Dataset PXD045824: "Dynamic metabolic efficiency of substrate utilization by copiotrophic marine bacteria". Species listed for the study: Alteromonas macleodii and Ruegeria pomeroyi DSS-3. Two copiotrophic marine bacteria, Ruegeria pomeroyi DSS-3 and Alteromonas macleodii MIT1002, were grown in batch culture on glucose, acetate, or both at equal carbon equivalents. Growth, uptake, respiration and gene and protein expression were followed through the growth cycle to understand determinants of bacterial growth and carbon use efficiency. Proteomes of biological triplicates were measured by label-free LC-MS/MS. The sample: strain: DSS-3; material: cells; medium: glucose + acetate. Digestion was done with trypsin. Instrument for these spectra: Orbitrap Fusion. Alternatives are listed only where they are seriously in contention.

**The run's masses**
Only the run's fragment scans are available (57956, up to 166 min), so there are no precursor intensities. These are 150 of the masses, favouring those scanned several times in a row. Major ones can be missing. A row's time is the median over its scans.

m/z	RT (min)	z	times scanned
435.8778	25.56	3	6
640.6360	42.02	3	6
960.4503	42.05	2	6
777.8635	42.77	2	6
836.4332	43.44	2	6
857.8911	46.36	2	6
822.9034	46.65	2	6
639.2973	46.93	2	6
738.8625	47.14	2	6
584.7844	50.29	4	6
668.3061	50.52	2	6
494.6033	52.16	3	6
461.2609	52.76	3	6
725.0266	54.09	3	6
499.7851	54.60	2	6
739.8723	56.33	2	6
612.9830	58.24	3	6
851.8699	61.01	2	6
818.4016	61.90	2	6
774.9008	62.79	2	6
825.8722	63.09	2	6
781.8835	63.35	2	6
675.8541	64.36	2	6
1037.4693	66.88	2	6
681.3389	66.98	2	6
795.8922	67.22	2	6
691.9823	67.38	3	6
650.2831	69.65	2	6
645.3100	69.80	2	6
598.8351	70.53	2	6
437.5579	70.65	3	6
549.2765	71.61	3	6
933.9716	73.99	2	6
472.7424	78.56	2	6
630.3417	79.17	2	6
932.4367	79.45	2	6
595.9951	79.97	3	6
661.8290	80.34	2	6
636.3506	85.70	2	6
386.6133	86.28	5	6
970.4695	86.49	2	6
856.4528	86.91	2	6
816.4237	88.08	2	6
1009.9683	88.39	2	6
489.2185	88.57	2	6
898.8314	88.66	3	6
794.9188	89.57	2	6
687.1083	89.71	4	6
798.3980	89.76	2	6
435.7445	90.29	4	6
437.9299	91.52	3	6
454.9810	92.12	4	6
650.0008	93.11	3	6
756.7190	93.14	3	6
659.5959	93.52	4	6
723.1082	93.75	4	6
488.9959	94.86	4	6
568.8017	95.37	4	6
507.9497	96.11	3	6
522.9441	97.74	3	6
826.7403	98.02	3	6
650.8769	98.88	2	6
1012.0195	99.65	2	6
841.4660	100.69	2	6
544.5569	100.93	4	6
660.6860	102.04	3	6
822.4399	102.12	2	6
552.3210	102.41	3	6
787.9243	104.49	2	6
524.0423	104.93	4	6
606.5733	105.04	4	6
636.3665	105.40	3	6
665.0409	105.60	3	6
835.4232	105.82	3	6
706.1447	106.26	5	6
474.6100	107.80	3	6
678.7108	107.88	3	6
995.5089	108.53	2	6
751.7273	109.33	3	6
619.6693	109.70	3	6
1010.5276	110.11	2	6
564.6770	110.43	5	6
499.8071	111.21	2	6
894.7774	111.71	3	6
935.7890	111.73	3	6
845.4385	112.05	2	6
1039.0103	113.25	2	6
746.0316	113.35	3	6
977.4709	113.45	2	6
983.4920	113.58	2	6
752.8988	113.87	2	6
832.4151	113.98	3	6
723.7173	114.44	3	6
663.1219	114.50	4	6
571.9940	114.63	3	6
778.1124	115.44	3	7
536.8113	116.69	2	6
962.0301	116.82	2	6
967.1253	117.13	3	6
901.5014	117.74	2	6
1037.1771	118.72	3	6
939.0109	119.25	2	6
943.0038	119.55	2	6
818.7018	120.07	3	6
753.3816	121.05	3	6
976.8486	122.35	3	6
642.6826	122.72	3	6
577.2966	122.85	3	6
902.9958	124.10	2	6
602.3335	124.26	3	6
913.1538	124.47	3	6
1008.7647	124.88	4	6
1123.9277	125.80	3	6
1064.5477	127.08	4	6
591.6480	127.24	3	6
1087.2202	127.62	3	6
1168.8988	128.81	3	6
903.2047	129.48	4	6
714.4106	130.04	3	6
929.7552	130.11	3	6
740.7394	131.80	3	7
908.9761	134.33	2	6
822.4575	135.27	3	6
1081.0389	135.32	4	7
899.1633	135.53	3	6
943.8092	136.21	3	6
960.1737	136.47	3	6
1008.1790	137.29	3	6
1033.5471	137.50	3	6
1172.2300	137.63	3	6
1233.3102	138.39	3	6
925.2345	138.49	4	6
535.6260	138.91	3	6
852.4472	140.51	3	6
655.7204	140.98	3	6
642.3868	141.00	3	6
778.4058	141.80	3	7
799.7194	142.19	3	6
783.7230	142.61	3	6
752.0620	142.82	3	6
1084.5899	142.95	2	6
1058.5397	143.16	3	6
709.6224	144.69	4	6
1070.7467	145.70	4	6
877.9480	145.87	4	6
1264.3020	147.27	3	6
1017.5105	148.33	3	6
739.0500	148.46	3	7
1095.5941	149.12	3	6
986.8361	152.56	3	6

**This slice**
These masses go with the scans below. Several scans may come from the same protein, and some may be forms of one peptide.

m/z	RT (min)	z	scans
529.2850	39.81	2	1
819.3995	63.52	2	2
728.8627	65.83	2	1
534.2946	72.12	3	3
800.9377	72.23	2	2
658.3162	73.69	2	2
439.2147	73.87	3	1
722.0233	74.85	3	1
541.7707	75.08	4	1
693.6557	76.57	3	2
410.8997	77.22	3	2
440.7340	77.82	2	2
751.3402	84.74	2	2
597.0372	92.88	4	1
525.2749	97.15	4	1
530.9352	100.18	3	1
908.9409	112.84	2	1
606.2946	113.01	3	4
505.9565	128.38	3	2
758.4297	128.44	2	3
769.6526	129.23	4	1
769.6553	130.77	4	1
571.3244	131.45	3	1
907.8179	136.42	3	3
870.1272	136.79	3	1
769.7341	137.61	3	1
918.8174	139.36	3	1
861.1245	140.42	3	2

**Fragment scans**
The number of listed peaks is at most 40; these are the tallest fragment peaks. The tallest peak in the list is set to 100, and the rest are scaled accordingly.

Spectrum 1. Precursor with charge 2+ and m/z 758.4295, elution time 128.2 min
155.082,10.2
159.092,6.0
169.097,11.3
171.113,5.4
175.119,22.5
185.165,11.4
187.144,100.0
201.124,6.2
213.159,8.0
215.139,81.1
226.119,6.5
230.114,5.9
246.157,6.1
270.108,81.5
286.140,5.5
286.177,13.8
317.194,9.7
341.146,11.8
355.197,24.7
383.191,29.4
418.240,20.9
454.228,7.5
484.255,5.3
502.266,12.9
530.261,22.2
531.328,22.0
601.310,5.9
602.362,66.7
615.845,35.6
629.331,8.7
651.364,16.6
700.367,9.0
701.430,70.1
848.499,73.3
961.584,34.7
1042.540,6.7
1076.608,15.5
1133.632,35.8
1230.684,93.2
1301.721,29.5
Peak assignments:
- a2, 187.144
- y12, 1230.684
- internal PGD, 270.108
- b2, 215.139
- y8, 848.499
- y7, 701.430
- y6, 602.362
- y11, 1133.632
- y12²⁺, 615.845
- y9, 961.584
- y13, 1301.721
- internal PGDL, 383.191
- y1, 175.119
- internal PGDLF, 530.261
- y5, 531.328
- y4, 418.240
- y13²⁺, 651.364
- y10, 1076.608
- b3, 286.177
- internal APGD, 341.146
- internal AP, 169.097
- internal PG, 155.082
- y3, 317.194
- internal PGDLFV, 629.331
- internal APG, 226.119
- y2, 246.157
- internal GDL, 286.140
- internal VA, 171.113
Suggested sequence: TIAPGDLFVALTAAR
Probability: 0.99
Alternatives: -

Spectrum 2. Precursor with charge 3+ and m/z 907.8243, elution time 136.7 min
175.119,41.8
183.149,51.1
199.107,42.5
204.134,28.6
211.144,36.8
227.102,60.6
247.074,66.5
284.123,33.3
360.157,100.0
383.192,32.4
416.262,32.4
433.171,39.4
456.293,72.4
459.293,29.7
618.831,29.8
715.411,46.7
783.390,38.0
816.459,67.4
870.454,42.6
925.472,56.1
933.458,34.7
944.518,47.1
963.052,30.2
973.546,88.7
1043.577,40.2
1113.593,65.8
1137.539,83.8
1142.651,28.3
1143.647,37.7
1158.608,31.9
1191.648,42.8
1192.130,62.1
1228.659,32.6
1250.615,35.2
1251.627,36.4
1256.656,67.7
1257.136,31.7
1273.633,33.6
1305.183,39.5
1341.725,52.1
Peak assignments:
- y8, 816.459
- y21²⁺, 1113.593
- a2, 183.149
- y9, 944.518
- y7, 715.411
- y23²⁺, 1191.648
- y1, 175.119
- y10, 1043.577
- b2, 211.144
- y12, 1273.633
- internal PEG, 284.123
- y4, 416.262
- internal PEGV, 383.192
- y11, 1158.608
- y18²⁺, 963.052
- b12²⁺, 618.831
Suggested sequence: IPEGVGEDGRLLLVDDVQTGLEALGR
Probability: 0.90
Alternatives: -

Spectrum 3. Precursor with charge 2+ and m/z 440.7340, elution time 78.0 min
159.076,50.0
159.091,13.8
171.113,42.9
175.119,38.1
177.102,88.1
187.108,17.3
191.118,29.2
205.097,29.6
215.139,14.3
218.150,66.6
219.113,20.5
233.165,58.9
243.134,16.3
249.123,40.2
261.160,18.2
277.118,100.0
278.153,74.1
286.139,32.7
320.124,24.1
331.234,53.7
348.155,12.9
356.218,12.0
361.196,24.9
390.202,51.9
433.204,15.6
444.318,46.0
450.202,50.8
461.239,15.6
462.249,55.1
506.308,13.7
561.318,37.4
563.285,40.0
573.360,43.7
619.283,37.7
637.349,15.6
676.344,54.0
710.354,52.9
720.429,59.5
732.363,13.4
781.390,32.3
Peak assignments:
- y2, 278.153
- y6, 710.354
- y4, 450.202
- b2, 171.113
- y5, 563.285
- y7, 781.390
Suggested sequence: VAFLGDMK
Probability: 0.99
Alternatives: -

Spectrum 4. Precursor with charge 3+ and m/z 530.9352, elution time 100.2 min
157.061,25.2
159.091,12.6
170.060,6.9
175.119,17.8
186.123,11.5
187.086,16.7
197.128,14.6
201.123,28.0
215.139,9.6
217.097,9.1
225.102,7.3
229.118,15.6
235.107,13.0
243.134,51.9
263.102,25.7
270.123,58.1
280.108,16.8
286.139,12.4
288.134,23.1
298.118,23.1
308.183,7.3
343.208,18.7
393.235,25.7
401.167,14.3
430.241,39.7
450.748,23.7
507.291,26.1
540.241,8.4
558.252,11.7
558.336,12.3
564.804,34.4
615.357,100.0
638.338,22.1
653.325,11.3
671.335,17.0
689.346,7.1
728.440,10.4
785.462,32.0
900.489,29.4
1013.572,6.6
Peak assignments:
- y6, 615.357
- y4, 430.241
- y11²⁺, 564.804
- y8, 785.462
- y9, 900.489
- internal DL-CO, 201.123
- y10²⁺, 507.291
- internal FD, 263.102
- y8²⁺, 393.235
- y9²⁺, 450.748
- b2-H2O, 298.118
- a2, 288.134
- y12²⁺, 638.338
- y3, 343.208
- y1, 175.119
- internal DL, 229.118
- internal DLDG, 401.167
- internal FD-CO, 235.107
- immonium W, 159.091
- internal LDG, 286.139
- y5, 558.336
- internal GK, 186.123
- y7, 728.440
- y6²⁺, 308.183
- y10, 1013.572
Suggested sequence: EWFDLDGIGKSPAR
Probability: 0.99
Alternatives: -

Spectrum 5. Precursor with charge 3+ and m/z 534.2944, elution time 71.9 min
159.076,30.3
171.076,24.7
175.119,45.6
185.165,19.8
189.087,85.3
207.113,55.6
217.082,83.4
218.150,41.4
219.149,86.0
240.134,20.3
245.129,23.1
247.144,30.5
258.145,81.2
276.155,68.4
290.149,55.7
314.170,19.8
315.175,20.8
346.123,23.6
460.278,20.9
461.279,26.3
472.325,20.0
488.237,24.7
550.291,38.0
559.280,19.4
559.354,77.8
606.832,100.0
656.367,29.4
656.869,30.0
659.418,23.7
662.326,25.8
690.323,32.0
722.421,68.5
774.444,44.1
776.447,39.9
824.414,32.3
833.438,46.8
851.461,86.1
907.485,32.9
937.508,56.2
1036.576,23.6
Peak assignments:
- y11²⁺, 606.832
- y2-H2O, 258.145
- y2, 276.155
- b3, 290.149
- y10²⁺, 550.291
- y12²⁺ iso1, 656.869
- y12²⁺, 656.367
- y4, 488.237
- internal ASR, 315.175
Suggested sequence: AAFVLASRPISPDEK
Probability: 0.90
Alternatives: -

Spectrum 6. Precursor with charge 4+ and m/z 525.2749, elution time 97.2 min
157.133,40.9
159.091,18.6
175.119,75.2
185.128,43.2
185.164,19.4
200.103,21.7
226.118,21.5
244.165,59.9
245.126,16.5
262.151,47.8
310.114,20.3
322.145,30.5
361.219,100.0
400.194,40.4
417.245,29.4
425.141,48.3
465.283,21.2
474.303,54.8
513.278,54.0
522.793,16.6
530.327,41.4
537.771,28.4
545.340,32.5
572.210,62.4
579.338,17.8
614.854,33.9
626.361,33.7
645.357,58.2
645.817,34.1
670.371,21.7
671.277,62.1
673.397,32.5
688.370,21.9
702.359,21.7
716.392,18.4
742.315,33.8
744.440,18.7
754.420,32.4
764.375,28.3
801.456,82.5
Peak assignments:
- y3, 361.219
- y9, 801.456
- y1, 175.119
- b5, 572.210
- b6, 671.277
- y4, 474.303
- b4, 425.141
- y2, 262.151
- internal AL, 185.128
- internal AL-CO, 157.133
- y13²⁺, 614.854
- b7, 742.315
- y5, 545.340
- y7, 673.397
- internal AQ, 200.103
- y14-NH3²⁺, 670.371
- y10²⁺, 465.283
- b3, 310.114
- y8, 744.440
- y12²⁺, 579.338
- y11²⁺, 522.793
- y2-NH3, 245.126
Suggested sequence: DGHDFVAQALDKGAGAALVSR
Probability: 0.90
Alternatives: -
Further peaks fit a co-eluting peptide: RNEILQMAMLEPK, 3+, precursor 524.95. Ions: y2 244.165, b3 400.194, b4 513.278, b5 626.361, y6 688.370, b6 754.420

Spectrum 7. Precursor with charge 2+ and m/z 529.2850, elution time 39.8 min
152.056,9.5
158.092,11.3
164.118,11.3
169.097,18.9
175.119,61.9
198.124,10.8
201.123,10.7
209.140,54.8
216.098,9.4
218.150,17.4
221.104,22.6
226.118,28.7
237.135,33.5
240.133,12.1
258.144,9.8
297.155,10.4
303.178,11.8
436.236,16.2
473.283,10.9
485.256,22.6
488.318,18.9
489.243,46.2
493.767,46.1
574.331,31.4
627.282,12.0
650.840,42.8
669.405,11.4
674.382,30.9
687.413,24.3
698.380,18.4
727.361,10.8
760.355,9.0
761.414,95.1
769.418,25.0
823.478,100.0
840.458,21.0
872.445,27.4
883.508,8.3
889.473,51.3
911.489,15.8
Peak assignments:
- y7, 761.414
- y1, 175.119
- y8, 889.473
- y9²⁺, 493.767
- y6, 674.382
- y8-NH3, 872.445
- y9-NH3²⁺, 485.256
- y4, 488.318
- b2, 169.097
- y8-H2O²⁺, 436.236
- y1-NH3, 158.092
- b3, 297.155
Suggested sequence: APQSGETVIR
Probability: 0.99
Alternatives: -
Further peaks fit a co-eluting peptide: ERVEALAAAK, 2+, precursor 529.30. Ions: y2 218.150, b6 698.380, b7 769.418, b8 840.458, b9 911.489

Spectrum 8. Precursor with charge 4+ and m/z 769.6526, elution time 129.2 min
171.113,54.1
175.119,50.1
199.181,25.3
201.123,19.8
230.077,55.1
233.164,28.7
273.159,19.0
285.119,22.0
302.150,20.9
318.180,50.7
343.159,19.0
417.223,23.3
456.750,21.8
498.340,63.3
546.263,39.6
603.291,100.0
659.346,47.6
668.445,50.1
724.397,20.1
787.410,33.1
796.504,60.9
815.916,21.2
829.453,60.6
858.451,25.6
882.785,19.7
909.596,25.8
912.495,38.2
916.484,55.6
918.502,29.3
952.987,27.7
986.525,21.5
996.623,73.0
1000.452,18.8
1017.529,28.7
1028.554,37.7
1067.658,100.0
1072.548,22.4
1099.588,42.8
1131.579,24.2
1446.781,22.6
Peak assignments:
- y5, 603.291
- b2, 171.113
- b3, 318.180
- y1, 175.119
- y11, 1099.588
- y10, 1028.554
- y7, 787.410
- y8, 858.451
- y14, 1446.781
- y19²⁺, 986.525
- y5²⁺, 302.150
Suggested sequence: VAFLGDMKELGPEELPLHAGLAALPAMER
Probability: 0.90
Alternatives: -

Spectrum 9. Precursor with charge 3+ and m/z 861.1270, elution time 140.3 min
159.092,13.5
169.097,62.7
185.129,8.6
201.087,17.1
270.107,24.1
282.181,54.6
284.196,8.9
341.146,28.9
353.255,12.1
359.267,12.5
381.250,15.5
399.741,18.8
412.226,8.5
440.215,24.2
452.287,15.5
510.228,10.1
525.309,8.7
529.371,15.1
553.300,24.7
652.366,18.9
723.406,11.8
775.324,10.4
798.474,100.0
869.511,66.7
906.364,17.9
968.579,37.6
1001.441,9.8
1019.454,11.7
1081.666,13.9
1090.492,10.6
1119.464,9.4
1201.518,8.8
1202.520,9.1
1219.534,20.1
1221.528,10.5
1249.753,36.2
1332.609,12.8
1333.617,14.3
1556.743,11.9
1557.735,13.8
Peak assignments:
- y8, 798.474
- y9, 869.511
- internal PA, 169.097
- internal LPA, 282.181
- y10, 968.579
- y13, 1249.753
- internal APGD, 341.146
- internal PGDAVL, 553.300
- internal PGDAV, 440.215
- internal PGD, 270.107
- b11, 1219.534
- y8²⁺, 399.741
- b8, 906.364
- internal AE, 201.087
- internal PALV, 381.250
- internal PALVA, 452.287
- y5, 529.371
- b12 iso1, 1333.617
- y11, 1081.666
- immonium W, 159.092
- b12, 1332.609
- y3, 359.267
- b9, 1019.454
- b10, 1090.492
- b7, 775.324
- b9-H2O, 1001.441
- b11-H2O iso1, 1202.520
- internal ALV, 284.196
- b11-H2O, 1201.518
- internal LA, 185.129
Suggested sequence: WTETGAEMLAELPALVAPGDAVLVK
Probability: 0.99
Alternatives: -

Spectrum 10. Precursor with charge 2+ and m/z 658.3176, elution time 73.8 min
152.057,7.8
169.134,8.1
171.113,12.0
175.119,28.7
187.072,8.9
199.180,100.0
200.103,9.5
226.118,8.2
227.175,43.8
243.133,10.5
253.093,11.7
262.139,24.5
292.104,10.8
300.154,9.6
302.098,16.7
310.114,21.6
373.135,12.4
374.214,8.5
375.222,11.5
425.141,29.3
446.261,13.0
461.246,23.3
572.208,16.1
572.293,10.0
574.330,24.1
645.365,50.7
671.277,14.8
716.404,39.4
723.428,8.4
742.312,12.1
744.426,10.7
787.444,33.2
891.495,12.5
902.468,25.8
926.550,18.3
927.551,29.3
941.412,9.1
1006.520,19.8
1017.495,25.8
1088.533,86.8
Against scan 6, the neutral mass is about 782.45 Da lighter. The peaks in common include scan 6's b3, b4, b5, b6 and b7.
Peak assignments:
- b4, 425.141
- y2, 262.139
- b3, 310.114
- y9, 1006.520
- b5, 572.208
- b6, 671.277
- y4, 446.261
- y8, 891.495
- b7, 742.312
- y3, 375.222
- b3-H2O, 292.104
- y7, 744.426
- y10²⁺, 572.293
- internal ALD, 300.154
- b9, 941.412
Suggested sequence: DGHDFVAQALDK
Probability: 0.99
Alternatives: -
Further peaks fit a co-eluting peptide: LIADDAAALSGAAR, 2+, precursor 657.85. Ions: y1 175.119, b2 227.175, y4 374.214, y5 461.246, y6 574.330, y7 645.365, y8 716.404, y9 787.444, y10 902.468, y11 1017.495, y12 1088.533

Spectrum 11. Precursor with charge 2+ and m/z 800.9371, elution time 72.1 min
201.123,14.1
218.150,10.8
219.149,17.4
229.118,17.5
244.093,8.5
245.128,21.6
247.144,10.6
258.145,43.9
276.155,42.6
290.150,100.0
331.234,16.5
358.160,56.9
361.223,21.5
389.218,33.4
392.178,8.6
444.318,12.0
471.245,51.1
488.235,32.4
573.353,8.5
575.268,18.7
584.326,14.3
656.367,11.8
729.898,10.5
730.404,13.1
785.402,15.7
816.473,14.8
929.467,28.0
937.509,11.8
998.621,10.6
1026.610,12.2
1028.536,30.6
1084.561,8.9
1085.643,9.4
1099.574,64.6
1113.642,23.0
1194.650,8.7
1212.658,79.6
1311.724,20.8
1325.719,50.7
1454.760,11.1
The same neutral mass as scan 5, at another charge and at about the same time. The peaks in common include that scan's b3, y2, y4 and y12²⁺.
Peak assignments:
- b3, 290.150
- y11, 1212.658
- y10, 1099.574
- b13, 1325.719
- y2-H2O, 258.145
- y2, 276.155
- b4, 389.218
- y4, 488.235
- y9, 1028.536
- b11, 1113.642
- a4, 361.223
- y12, 1311.724
- y5, 575.268
- internal FV-CO, 219.149
- y7, 785.402
- b8, 816.473
- internal IS, 201.123
- y13²⁺ iso1, 730.404
- b10, 1026.610
- y12²⁺, 656.367
- b14, 1454.760
- internal FV, 247.144
- y13²⁺, 729.898
- a11, 1085.643
- y11-H2O, 1194.650
Suggested sequence: AAFVLASRPISPDEK
Probability: 0.99
Alternatives: -

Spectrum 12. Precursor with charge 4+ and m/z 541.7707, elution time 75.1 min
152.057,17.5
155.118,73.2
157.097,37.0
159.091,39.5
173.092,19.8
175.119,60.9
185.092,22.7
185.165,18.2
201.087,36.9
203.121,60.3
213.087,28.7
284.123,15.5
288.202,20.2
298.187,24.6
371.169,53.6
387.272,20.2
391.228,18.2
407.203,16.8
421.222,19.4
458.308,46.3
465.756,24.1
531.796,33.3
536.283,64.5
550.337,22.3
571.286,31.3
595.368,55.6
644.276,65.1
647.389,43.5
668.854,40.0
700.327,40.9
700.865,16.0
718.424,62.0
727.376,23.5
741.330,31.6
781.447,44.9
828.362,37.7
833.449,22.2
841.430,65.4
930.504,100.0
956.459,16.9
Peak assignments:
- y8, 930.504
- y6, 718.424
- y1, 175.119
- b3, 371.169
- y5, 647.389
- y12²⁺, 668.854
- immonium W, 159.091
- b7, 828.362
- a2, 157.097
- internal PWRDAD, 741.330
- internal DP, 213.087
- y8²⁺, 465.756
- b2, 185.092
- y4, 550.337
- y7, 833.449
- y3, 387.272
- y2, 288.202
- internal AT, 173.092
- internal PATH, 407.203
- internal ADP, 284.123
Suggested sequence: SPWRDADPATHPDAPYVIR
Probability: 0.99
Alternatives: -

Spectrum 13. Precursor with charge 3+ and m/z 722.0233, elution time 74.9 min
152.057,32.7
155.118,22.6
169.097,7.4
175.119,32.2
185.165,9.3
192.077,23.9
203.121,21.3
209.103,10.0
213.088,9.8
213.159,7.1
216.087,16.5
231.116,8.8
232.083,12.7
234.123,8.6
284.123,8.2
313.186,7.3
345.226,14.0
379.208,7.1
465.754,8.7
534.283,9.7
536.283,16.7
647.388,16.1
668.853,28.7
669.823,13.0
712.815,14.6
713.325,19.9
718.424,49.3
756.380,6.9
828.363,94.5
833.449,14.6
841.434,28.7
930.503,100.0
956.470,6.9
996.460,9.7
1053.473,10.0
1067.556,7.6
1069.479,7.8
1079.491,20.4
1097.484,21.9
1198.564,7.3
Same neutral mass as scan 12, at another charge and at about the same time. Recurring here: scan 12's b7, y1, y5, y6, y7, y8, y8²⁺ and y12²⁺.
Peak assignments:
- y8, 930.503
- b7, 828.363
- y6, 718.424
- y1, 175.119
- y12²⁺, 668.853
- b10-H2O, 1079.491
- y5, 647.388
- y7, 833.449
- internal DP, 213.088
- y9²⁺, 534.283
- b9, 996.460
- internal VI-CO, 185.165
- y8²⁺, 465.754
- internal ADP, 284.123
- y9, 1067.556
- internal PA, 169.097
- internal VI, 213.159
Suggested sequence: SPWRDADPATHPDAPYVIR
Probability: 0.99
Alternatives: -

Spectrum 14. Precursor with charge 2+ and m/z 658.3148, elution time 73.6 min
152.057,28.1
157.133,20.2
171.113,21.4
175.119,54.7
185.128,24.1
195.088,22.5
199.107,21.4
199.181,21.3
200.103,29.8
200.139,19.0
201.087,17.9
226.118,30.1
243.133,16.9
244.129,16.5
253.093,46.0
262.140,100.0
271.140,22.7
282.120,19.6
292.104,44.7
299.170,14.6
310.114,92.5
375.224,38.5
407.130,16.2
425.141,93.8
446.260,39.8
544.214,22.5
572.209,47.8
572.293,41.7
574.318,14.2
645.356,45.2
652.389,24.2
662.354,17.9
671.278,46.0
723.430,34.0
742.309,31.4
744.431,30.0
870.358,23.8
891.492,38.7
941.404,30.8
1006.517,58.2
Same precursor as scan 10 and at about the same time. Shared peaks include scan 10's b9, y2, y3, y4, y7, y8, y9 and y10²⁺.
Peak assignments:
- y2, 262.140
- b4, 425.141
- b3, 310.114
- y9, 1006.517
- b5, 572.209
- b6, 671.278
- internal HD, 253.093
- y6, 645.356
- b3-H2O, 292.104
- y10²⁺, 572.293
- y4, 446.260
- y8, 891.492
- y3, 375.224
- b7, 742.309
- b9, 941.404
- y7, 744.431
- internal AQ, 200.103
- internal AL, 185.128
- internal AQA, 271.140
- internal GH, 195.088
- a5, 544.214
- internal VA, 171.113
- internal AL-CO, 157.133
- a3, 282.120
- y2-H2O, 244.129
- b4-H2O, 407.130
- internal VAQ, 299.170
- y5, 574.318
Suggested sequence: DGHDFVAQALDK
Probability: 0.99
Alternatives: -

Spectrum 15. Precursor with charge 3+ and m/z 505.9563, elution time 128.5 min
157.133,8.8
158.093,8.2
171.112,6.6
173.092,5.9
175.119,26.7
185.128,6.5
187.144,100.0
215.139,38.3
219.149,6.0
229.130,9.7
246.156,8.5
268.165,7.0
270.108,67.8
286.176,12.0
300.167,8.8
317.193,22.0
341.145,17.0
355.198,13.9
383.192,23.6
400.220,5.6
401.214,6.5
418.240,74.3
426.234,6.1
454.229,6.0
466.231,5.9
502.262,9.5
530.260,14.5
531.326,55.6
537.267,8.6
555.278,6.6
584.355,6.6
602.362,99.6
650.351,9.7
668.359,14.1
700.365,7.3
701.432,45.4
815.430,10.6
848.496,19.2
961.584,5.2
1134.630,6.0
Same neutral mass as scan 1, in a different charge state and at about the same time. The peaks in common include that scan's y2, y3, y4, y5, y6, y7, y8 and y9.
Peak assignments:
- a2, 187.144
- y6, 602.362
- y4, 418.240
- internal PGD, 270.108
- y5, 531.326
- y7, 701.432
- b2, 215.139
- y1, 175.119
- internal PGDL, 383.192
- y3, 317.193
- y8, 848.496
- internal APGD, 341.145
- internal PGDLF, 530.260
- b7, 668.359
- b3, 286.176
- b8, 815.430
- b7-H2O, 650.351
- y2-NH3, 229.130
- internal IA-CO, 157.133
- y3-NH3, 300.167
- b6-H2O, 537.267
- y2, 246.156
- y1-NH3, 158.093
- b3-H2O, 268.165
- y6-H2O, 584.355
- b6, 555.278
- internal VA, 171.112
- y4-NH3, 401.214
- internal IA, 185.128
- internal TA, 173.092
- y9, 961.584
Suggested sequence: TIAPGDLFVALTAAR
Probability: 0.99
Alternatives: -

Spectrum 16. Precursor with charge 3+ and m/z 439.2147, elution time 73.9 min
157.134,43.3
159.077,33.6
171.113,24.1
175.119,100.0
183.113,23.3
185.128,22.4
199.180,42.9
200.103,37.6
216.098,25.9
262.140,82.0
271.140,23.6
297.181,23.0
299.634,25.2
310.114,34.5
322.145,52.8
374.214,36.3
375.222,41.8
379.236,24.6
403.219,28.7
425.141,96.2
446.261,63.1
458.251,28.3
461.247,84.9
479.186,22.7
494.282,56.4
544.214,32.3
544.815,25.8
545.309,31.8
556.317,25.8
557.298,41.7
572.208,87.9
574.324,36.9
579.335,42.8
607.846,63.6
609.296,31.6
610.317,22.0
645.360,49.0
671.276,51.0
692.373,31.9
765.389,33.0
Same neutral mass as scan 10, at another charge and at about the same time. Recurring here: that scan's b3, b4, b5, b6, y2, y3 and y4.
Peak assignments:
- b4, 425.141
- b5, 572.208
- y2, 262.140
- y4, 446.261
- b6, 671.276
- y6, 645.360
- y3, 375.222
- y5-NH3, 557.298
- y5, 574.324
- b3, 310.114
- a5, 544.214
- internal AQA, 271.140
Suggested sequence: DGHDFVAQALDK
Probability: 0.99
Alternatives: -

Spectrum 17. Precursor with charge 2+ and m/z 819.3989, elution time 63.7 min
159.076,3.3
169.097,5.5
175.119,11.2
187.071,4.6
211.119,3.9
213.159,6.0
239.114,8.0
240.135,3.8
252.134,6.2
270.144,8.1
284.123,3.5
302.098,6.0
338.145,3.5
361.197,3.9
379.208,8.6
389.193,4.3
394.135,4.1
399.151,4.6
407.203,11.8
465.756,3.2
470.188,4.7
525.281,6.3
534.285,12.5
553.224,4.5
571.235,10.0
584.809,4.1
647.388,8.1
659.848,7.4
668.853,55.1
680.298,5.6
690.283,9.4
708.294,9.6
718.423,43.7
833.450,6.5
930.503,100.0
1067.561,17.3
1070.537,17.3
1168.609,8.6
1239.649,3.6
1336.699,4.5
Relative to scan 13, this peptide measures about 526.26 Da lighter. Shared peaks include scan 13's y5, y6, y7, y8, y8²⁺, y9, y9²⁺ and y12²⁺. Shifted by that mass: that scan's b7 to 302.098 (b3 here), b9 to 470.188 (b5 here).
Peak assignments:
- y8, 930.503
- y12²⁺, 668.853
- y6, 718.423
- y9, 1067.561
- y9²⁺, 534.285
- internal PATH, 407.203
- y1, 175.119
- b6, 571.235
- b7, 708.294
- b7-H2O, 690.283
- y10, 1168.609
- y5, 647.388
- internal PAT, 270.144
- internal TH, 239.114
- y12-H2O²⁺, 659.848
- y7, 833.450
- y9-H2O²⁺, 525.281
- internal PAT-H2O, 252.134
- internal VI, 213.159
- b3, 302.098
- a7, 680.298
- internal PA, 169.097
- b5, 470.188
- b4, 399.151
- b2, 187.071
- b6-H2O, 553.224
- y12, 1336.699
- y10²⁺, 584.809
- internal TH-CO, 211.119
- y11, 1239.649
- internal ADP, 284.123
- a2, 159.076
- y8²⁺, 465.756
Suggested sequence: DADPATHPDAPYVIR
Probability: 0.99
Alternatives: -

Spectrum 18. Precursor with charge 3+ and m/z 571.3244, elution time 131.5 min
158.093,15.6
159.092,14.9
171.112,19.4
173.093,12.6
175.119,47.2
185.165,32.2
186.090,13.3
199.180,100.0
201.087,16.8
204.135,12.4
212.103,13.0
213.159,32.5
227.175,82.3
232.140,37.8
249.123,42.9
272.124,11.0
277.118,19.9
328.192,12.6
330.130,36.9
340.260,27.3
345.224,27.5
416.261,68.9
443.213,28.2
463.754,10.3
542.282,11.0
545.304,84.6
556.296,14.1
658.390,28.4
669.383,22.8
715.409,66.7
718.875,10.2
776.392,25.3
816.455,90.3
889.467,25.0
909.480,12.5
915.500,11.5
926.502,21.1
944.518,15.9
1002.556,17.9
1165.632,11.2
Compared with scan 2, the neutral mass is about 1009.50 Da lighter. The peaks in common include scan 2's y1, y4, y7, y8 and y9.
Peak assignments:
- a2, 199.180
- y8, 816.455
- y5, 545.304
- b2, 227.175
- y4, 416.261
- y7, 715.409
- y1, 175.119
- y2, 232.140
- internal VDD, 330.130
- internal LV, 213.159
- internal LV-CO, 185.165
- y6, 658.390
- internal LVDD, 443.213
- y3, 345.224
- b3, 340.260
- b6, 669.383
- y9-H2O, 926.502
- internal GL, 171.112
- internal EA, 201.087
- y9, 944.518
- y1-NH3, 158.093
- internal EA-CO, 173.093
- y9-H2O²⁺, 463.754
Suggested sequence: LLLVDDVQTGLEALGR
Probability: 0.99
Alternatives: -

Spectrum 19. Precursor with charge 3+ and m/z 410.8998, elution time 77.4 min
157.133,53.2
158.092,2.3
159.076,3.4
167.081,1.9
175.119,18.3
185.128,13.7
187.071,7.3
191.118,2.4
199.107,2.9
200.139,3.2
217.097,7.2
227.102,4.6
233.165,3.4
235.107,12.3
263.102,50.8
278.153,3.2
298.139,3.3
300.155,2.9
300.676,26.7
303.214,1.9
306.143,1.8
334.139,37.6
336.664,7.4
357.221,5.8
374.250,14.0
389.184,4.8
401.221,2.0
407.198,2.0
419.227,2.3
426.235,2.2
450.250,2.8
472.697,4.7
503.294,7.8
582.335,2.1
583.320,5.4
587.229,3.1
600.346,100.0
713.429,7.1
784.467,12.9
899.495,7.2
Peak assignments:
- y5, 600.346
- a2, 157.133
- internal FD, 263.102
- internal FDA, 334.139
- y5²⁺, 300.676
- y1, 175.119
- y3, 374.250
- b2, 185.128
- y7, 784.467
- internal FD-CO, 235.107
- y4, 503.294
- internal DA, 187.071
- y8, 899.495
- y6, 713.429
- y6²⁺, 357.221
- y5-NH3, 583.320
- internal PE, 227.102
- internal DA-CO, 159.076
- internal PEA, 298.139
- internal AK, 200.139
- internal PE-CO, 199.107
- internal DAL, 300.155
- y8²⁺, 450.250
- y1-NH3, 158.092
- internal PEAK, 426.235
- y5-H2O, 582.335
- y2, 303.214
Suggested sequence: ALFDALPEAKR
Probability: 0.99
Alternatives: -

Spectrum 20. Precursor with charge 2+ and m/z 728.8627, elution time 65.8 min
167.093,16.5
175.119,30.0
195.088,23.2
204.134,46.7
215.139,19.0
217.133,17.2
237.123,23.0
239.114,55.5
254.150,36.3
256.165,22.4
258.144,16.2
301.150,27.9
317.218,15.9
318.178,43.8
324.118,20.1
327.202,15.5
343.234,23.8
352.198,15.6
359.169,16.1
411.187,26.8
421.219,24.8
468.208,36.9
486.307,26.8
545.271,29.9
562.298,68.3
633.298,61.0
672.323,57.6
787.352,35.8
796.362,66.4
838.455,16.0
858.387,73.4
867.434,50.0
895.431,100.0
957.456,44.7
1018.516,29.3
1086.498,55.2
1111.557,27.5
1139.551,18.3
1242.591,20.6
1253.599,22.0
Peak assignments:
- y8, 858.387
- y6, 672.323
- y10, 1086.498
- y9, 957.456
- b3-H2O, 254.150
- y7, 787.352
- y1, 175.119
- y12, 1242.591
- b2, 215.139
- internal TGV, 258.144
Suggested sequence: LTGVEVADGMTHAR
Probability: 0.99
Alternatives: -
Further peaks fit a co-eluting peptide: TYRPDYVPFNGK, 2+, precursor 728.86. Ions: y2 204.134, y3 318.178, b3 421.219, y5 562.298, b5 633.298, b6 796.362, b7 895.431, b9 1139.551, b10 1253.599

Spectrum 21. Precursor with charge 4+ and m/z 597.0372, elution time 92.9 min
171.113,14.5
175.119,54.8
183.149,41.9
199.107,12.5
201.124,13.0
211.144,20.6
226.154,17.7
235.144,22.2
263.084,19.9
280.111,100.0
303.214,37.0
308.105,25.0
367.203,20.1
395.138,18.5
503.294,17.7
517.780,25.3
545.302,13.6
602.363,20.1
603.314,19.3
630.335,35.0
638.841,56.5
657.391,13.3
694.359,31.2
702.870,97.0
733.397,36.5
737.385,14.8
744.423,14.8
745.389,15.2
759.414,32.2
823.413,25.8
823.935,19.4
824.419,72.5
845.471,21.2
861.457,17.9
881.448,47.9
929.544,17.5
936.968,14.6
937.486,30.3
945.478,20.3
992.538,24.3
Peak assignments:
- a2, 280.111
- y12²⁺, 702.870
- y11²⁺, 638.841
- y1, 175.119
- y15²⁺, 881.448
- y2, 303.214
- y13²⁺, 759.414
- y12-NH3²⁺, 694.359
- b2, 308.105
- y16²⁺, 945.478
- y14²⁺, 823.935
- b3, 395.138
- y4, 503.294
- y16-NH3²⁺, 936.968
Suggested sequence: C(cam)FSTQDEIQAFREAAQAEKR
Probability: 0.99
Alternatives: -

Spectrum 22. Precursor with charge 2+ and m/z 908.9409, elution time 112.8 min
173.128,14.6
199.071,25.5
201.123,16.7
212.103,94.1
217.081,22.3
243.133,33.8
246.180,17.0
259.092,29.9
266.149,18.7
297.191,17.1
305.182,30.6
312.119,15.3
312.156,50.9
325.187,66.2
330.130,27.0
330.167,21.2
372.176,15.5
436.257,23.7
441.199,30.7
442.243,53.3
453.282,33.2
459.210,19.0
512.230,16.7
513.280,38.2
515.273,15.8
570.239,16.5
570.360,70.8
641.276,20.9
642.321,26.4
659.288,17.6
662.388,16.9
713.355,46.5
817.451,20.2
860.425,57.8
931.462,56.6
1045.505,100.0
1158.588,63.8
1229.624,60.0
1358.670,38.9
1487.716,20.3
Peak assignments:
- y10, 1045.505
- y11, 1158.588
- y12, 1229.624
- y8, 860.425
- y9, 931.462
- y4, 442.243
- b3-H2O, 312.156
- y7, 713.355
- y13, 1358.670
- y5, 513.280
- internal LE, 243.133
- b4-H2O, 441.199
- y3, 305.182
- internal EE, 259.092
- internal EEA, 330.130
- y6, 642.321
- b2-H2O, 199.071
- b2, 217.081
- b3, 330.167
- b6-H2O, 641.276
- y14, 1487.716
- b4, 459.210
- b6, 659.288
- internal SL, 201.123
- b5-H2O, 570.239
- internal LEE, 372.176
- internal EEA-H2O, 312.119
- internal SL-CO, 173.128
Suggested sequence: ESLEEALNAFAEAHGTK
Probability: 0.99
Alternatives: -

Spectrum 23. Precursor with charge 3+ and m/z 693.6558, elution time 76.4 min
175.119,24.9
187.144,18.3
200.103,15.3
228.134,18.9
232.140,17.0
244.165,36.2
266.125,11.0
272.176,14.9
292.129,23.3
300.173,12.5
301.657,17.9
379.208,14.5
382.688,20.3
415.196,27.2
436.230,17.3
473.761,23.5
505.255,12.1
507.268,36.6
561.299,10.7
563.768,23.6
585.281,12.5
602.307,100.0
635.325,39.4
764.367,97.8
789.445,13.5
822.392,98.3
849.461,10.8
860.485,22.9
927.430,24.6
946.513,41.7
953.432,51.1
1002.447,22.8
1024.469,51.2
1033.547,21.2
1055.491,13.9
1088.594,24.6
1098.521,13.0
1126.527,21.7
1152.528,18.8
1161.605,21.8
Peak assignments:
- y6, 602.307
- y8, 822.392
- b8, 764.367
- y10, 1024.469
- y9, 953.432
- b7, 635.325
- b6, 507.268
- y1, 175.119
- b9, 927.430
- b11²⁺, 563.768
- internal YQ, 292.129
- b11, 1126.527
- b8²⁺, 382.688
- y11, 1152.528
- y6²⁺, 301.657
- b5, 436.230
- internal AQ, 200.103
- b4, 379.208
- b10, 1055.491
- y6-NH3, 585.281
- y5, 505.255
- b3, 266.125
Suggested sequence: HGALGAQEYQAMGYPAAGMR
Probability: 0.99
Alternatives: -
Further peaks fit a co-eluting peptide: LWDIATGQKLDK, 2+, precursor 694.38. Ions: b2 300.173, b3 415.196, y7 789.445, y8 860.485, y10 1088.594

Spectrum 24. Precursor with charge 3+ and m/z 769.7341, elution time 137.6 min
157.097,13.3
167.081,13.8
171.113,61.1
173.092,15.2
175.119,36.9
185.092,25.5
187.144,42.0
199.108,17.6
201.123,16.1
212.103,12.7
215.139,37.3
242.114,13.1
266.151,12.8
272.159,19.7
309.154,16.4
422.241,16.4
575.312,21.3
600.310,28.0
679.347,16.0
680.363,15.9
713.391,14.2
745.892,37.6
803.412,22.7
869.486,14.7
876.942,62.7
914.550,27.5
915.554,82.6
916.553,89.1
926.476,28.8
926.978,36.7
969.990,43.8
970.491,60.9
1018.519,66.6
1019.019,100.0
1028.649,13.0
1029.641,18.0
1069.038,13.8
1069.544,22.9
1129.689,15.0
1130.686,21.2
Peak assignments:
- y18²⁺ iso1, 1019.019
- y18²⁺, 1018.519
- y15²⁺, 876.942
- b2, 171.113
- y17²⁺ iso1, 970.491
- y17²⁺, 969.990
- y13²⁺, 745.892
- y1, 175.119
- y16²⁺ iso1, 926.978
- y16²⁺, 926.476
- y19²⁺ iso1, 1069.544
- y14²⁺, 803.412
- y5, 575.312
- b3, 272.159
- y18³⁺, 679.347
- y19²⁺, 1069.038
Suggested sequence: AVTPSVFDMMLVLGRDESLAR
Probability: 0.99
Alternatives: -

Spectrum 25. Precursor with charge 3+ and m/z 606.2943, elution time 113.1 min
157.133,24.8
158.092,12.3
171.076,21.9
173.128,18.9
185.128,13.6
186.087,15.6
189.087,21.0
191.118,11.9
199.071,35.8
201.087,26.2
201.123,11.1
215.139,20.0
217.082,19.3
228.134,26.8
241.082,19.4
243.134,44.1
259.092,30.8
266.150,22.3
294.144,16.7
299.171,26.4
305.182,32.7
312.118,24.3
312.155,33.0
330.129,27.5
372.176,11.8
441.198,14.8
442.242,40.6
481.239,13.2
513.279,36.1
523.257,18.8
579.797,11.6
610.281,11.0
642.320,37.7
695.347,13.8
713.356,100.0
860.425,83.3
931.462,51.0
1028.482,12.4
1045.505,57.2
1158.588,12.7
Same neutral mass as scan 22, in a different charge state and at about the same time. Recurring here: that scan's y4, y5, y6, y7, y8, y9, y10 and y11.
Peak assignments:
- y7, 713.356
- y8, 860.425
- y10, 1045.505
- y9, 931.462
- internal LE, 243.134
- y4, 442.242
- y6, 642.320
- y5, 513.279
- b2-H2O, 199.071
- b3-H2O, 312.155
- y3, 305.182
- internal EE, 259.092
- internal EEA, 330.129
- internal LN, 228.134
- internal ALN, 299.171
- internal EA, 201.087
- internal AL-CO, 157.133
- internal EEA-H2O, 312.118
- a2, 189.087
- internal LE-CO, 215.139
- internal EE-H2O, 241.082
- b2, 217.082
- internal SL-CO, 173.128
- y10²⁺, 523.257
- internal NA, 186.087
- b4-H2O, 441.198
- y7-H2O, 695.347
- internal AL, 185.128
- y11, 1158.588
- y10-NH3, 1028.482
- internal NA-CO, 158.092
- internal LEE, 372.176
- y11²⁺, 579.797
- internal SL, 201.123
Suggested sequence: ESLEEALNAFAEAHGTK
Probability: 0.99
Alternatives: -

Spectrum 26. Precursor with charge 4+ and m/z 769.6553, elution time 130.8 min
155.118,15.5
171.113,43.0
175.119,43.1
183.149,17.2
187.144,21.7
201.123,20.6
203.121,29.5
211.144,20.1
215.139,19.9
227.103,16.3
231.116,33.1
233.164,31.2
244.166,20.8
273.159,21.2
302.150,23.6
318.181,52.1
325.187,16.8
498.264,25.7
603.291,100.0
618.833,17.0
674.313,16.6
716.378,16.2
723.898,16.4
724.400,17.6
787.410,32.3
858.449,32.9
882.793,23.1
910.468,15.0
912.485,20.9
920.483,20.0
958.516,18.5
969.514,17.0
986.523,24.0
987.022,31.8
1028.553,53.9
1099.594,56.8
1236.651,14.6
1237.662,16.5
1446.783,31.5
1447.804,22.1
Same precursor as scan 8, but 2 min later. Shared peaks include that scan's y5, y5²⁺, y7, y8, y10, y11, y14 and y19²⁺.
Peak assignments:
- y5, 603.291
- y11, 1099.594
- y10, 1028.553
- b3, 318.181
- y1, 175.119
- b2, 171.113
- y8, 858.449
- y7, 787.410
- y19²⁺ iso1, 987.022
- y14, 1446.783
- y19²⁺, 986.523
- y5²⁺, 302.150
- internal LP, 211.144
- b17²⁺, 920.483
- y14²⁺ iso1, 724.400
- internal LP-CO, 183.149
- y12²⁺, 618.833
- y12 iso1, 1237.662
- y14²⁺, 723.898
- internal PE, 227.103
- y6, 716.378
- y12, 1236.651
Suggested sequence: VAFLGDMKELGPEELPLHAGLAALPAMER
Probability: 0.90
Alternatives: -

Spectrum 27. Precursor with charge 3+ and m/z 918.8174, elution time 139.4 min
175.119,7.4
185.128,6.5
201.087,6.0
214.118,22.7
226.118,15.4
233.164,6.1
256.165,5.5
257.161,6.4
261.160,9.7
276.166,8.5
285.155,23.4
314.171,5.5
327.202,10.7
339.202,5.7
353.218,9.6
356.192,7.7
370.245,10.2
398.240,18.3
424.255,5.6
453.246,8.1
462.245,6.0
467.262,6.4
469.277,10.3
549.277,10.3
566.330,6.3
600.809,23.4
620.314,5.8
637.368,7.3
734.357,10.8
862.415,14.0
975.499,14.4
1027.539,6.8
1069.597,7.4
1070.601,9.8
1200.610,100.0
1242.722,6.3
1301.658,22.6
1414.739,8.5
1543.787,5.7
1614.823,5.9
Peak assignments:
- y10, 1200.610
- b4, 285.155
- y10²⁺, 600.809
- b3, 214.118
- y11, 1301.658
- b5, 398.240
- internal PQ, 226.118
- y8, 975.499
- y7, 862.415
- y6, 734.357
- internal AAAL, 327.202
- b6, 469.277
- y4, 549.277
- a5, 370.245
- y12, 1414.739
- y2, 276.166
- internal LQN, 356.192
- y1, 175.119
- b8-H2O, 637.368
- b12, 1027.539
- internal AL, 185.128
- internal PQLQ, 467.262
- a4, 257.161
- internal AE, 201.087
- y3, 462.245
- y14, 1614.823
- y5, 620.314
- internal PQL, 339.202
- y13, 1543.787
- internal LAE, 314.171
- internal AAL, 256.165
Suggested sequence: AAAALASVSDGILAELTPQLQNASWTR
Probability: 0.99
Alternatives: -

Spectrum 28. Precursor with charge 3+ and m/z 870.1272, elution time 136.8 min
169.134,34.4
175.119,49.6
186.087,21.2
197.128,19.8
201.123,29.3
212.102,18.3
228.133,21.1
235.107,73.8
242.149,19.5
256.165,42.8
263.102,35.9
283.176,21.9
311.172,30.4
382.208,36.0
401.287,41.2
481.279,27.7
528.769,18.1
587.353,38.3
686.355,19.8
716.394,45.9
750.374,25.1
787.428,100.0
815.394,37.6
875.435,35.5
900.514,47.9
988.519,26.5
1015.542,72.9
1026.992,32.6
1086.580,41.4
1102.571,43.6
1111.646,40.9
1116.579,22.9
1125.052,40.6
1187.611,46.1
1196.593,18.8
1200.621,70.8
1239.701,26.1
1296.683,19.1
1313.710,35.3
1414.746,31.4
Peak assignments:
- y7, 787.428
- y9, 1015.542
- y11, 1200.621
- y1, 175.119
- y8, 900.514
- y6, 716.394
- y22-H2O²⁺, 1102.571
- b3, 256.165
- y10, 1086.580
- y3, 401.287
- y5, 587.353
- b8, 815.394
- internal PGGVA, 382.208
- y12, 1313.710
- internal PGGV, 311.172
- internal PGGVAV, 481.279
- internal NA, 186.087
- internal LN, 228.133
- b7, 686.355
- y12-NH3, 1296.683
- b13, 1196.593
- internal PGG, 212.102
Suggested sequence: AAIMEGLEPGGVAVLNADIAEADILR
Probability: 0.99
Alternatives: -

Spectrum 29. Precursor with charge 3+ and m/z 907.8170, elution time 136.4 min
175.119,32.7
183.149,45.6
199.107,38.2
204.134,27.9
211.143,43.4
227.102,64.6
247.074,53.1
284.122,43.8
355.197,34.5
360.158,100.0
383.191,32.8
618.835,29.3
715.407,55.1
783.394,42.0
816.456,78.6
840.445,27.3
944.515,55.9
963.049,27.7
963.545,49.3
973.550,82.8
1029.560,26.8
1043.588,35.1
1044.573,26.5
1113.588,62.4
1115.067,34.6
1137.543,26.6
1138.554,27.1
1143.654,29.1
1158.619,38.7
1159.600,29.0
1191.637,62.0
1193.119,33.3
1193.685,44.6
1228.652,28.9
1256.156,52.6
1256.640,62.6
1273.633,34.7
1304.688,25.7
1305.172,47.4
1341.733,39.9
Same precursor as scan 2 and at about the same time. Shared peaks include that scan's y8, y9, y10, y11, y12, y18²⁺, y21²⁺ and y23²⁺.
Peak assignments:
- y8, 816.456
- y21²⁺, 1113.588
- y23²⁺, 1191.637
- y9, 944.515
- y7, 715.407
- y24²⁺, 1256.156
- y18²⁺ iso1, 963.545
- a2, 183.149
- internal PEG, 284.122
- b2, 211.143
- y11, 1158.619
- y10, 1043.588
- y12, 1273.633
- internal PEGV, 383.191
- y1, 175.119
- b12²⁺, 618.835
- y18²⁺, 963.049
- y25²⁺, 1304.688
Suggested sequence: IPEGVGEDGRLLLVDDVQTGLEALGR
Probability: 0.99
Alternatives: -

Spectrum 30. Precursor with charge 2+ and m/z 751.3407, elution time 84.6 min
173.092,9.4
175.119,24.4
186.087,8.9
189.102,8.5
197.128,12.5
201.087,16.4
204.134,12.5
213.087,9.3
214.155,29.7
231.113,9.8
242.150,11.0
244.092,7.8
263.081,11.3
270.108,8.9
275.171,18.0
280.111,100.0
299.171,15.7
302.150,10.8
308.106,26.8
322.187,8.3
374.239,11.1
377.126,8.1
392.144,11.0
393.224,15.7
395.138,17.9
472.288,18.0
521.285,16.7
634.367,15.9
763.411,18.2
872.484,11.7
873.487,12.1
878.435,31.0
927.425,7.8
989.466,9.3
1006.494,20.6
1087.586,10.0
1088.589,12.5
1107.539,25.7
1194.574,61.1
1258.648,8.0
Compared with scan 21, this peptide measures about 883.45 Da lighter. Recurring here: that scan's b2, b3 and y1.
Peak assignments:
- a2, 280.111
- y10, 1194.574
- y7, 878.435
- internal IQ-CO, 214.155
- b2, 308.106
- y9, 1107.539
- y1, 175.119
- y8, 1006.494
- y6, 763.411
- b3, 395.138
- y4, 521.285
- y5, 634.367
- y3, 393.224
- internal IQ, 242.150
- y8-NH3, 989.466
- y2, 322.187
- b3-H2O, 377.126
- internal QD, 244.092
Suggested sequence: C(cam)FSTQDEIQAFR
Probability: 0.99
Alternatives: -

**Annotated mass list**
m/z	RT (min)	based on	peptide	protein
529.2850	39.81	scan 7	APQSGETVIR	gltX2
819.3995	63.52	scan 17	DADPATHPDAPYVIR	gltX2
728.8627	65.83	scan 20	LTGVEVADGMTHAR	murF
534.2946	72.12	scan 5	AAFVLASRPISPDEK	gltX2
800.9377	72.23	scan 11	AAFVLASRPISPDEK	gltX2
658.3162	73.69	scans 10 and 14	DGHDFVAQALDK	murF
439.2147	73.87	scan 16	DGHDFVAQALDK	murF
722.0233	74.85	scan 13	SPWRDADPATHPDAPYVIR	gltX2
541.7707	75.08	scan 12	SPWRDADPATHPDAPYVIR	gltX2
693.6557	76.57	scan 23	HGALGAQEYQAMGYPAAGMR	gltX2
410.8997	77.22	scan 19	ALFDALPEAKR	murF
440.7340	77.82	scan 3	VAFLGDMK	murF
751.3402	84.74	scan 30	C(cam)FSTQDEIQAFR	gltX2
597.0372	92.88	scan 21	C(cam)FSTQDEIQAFREAAQAEKR	gltX2
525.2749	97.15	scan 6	DGHDFVAQALDKGAGAALVSR	murF
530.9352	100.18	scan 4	EWFDLDGIGKSPAR	gltX2
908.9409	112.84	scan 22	ESLEEALNAFAEAHGTK	gltX2
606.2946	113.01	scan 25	ESLEEALNAFAEAHGTK	gltX2
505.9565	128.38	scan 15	TIAPGDLFVALTAAR	murF
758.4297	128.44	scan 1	TIAPGDLFVALTAAR	murF
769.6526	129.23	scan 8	VAFLGDMKELGPEELPLHAGLAALPAMER	murF
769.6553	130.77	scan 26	VAFLGDMKELGPEELPLHAGLAALPAMER	murF
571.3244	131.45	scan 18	LLLVDDVQTGLEALGR	murF
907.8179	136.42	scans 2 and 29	IPEGVGEDGRLLLVDDVQTGLEALGR	murF
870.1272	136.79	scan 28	AAIMEGLEPGGVAVLNADIAEADILR	murF
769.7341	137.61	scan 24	AVTPSVFDMMLVLGRDESLAR	gltX2
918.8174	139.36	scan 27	AAAALASVSDGILAELTPQLQNASWTR	gltX2
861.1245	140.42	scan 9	WTETGAEMLAELPALVAPGDAVLVK	murF

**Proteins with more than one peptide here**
- Scans 1, 2, 3, 6, 8, 9, 10, 14, 15, 16, 18, 19, 20, 26, 28 and 29: 11 peptides of UDP-N-acetylmuramoyl-tripeptide--D-alanyl-D-alanine ligase (murF, Q5LU75). These scans cover residues 32-93, 204-229, 249-262, 358-386, 399-409 and 412-436 of its 464 residues.
- Scans 4, 5, 7, 11, 12, 13, 17, 21, 22, 23, 24, 25, 27 and 30: 11 peptides of Glutamate--tRNA ligase 2 (gltX2, Q5LRH2). These scans cover residues 100-119, 125-143, 146-155, 244-263, 286-299, 366-424 and 440-460 of its 468 residues.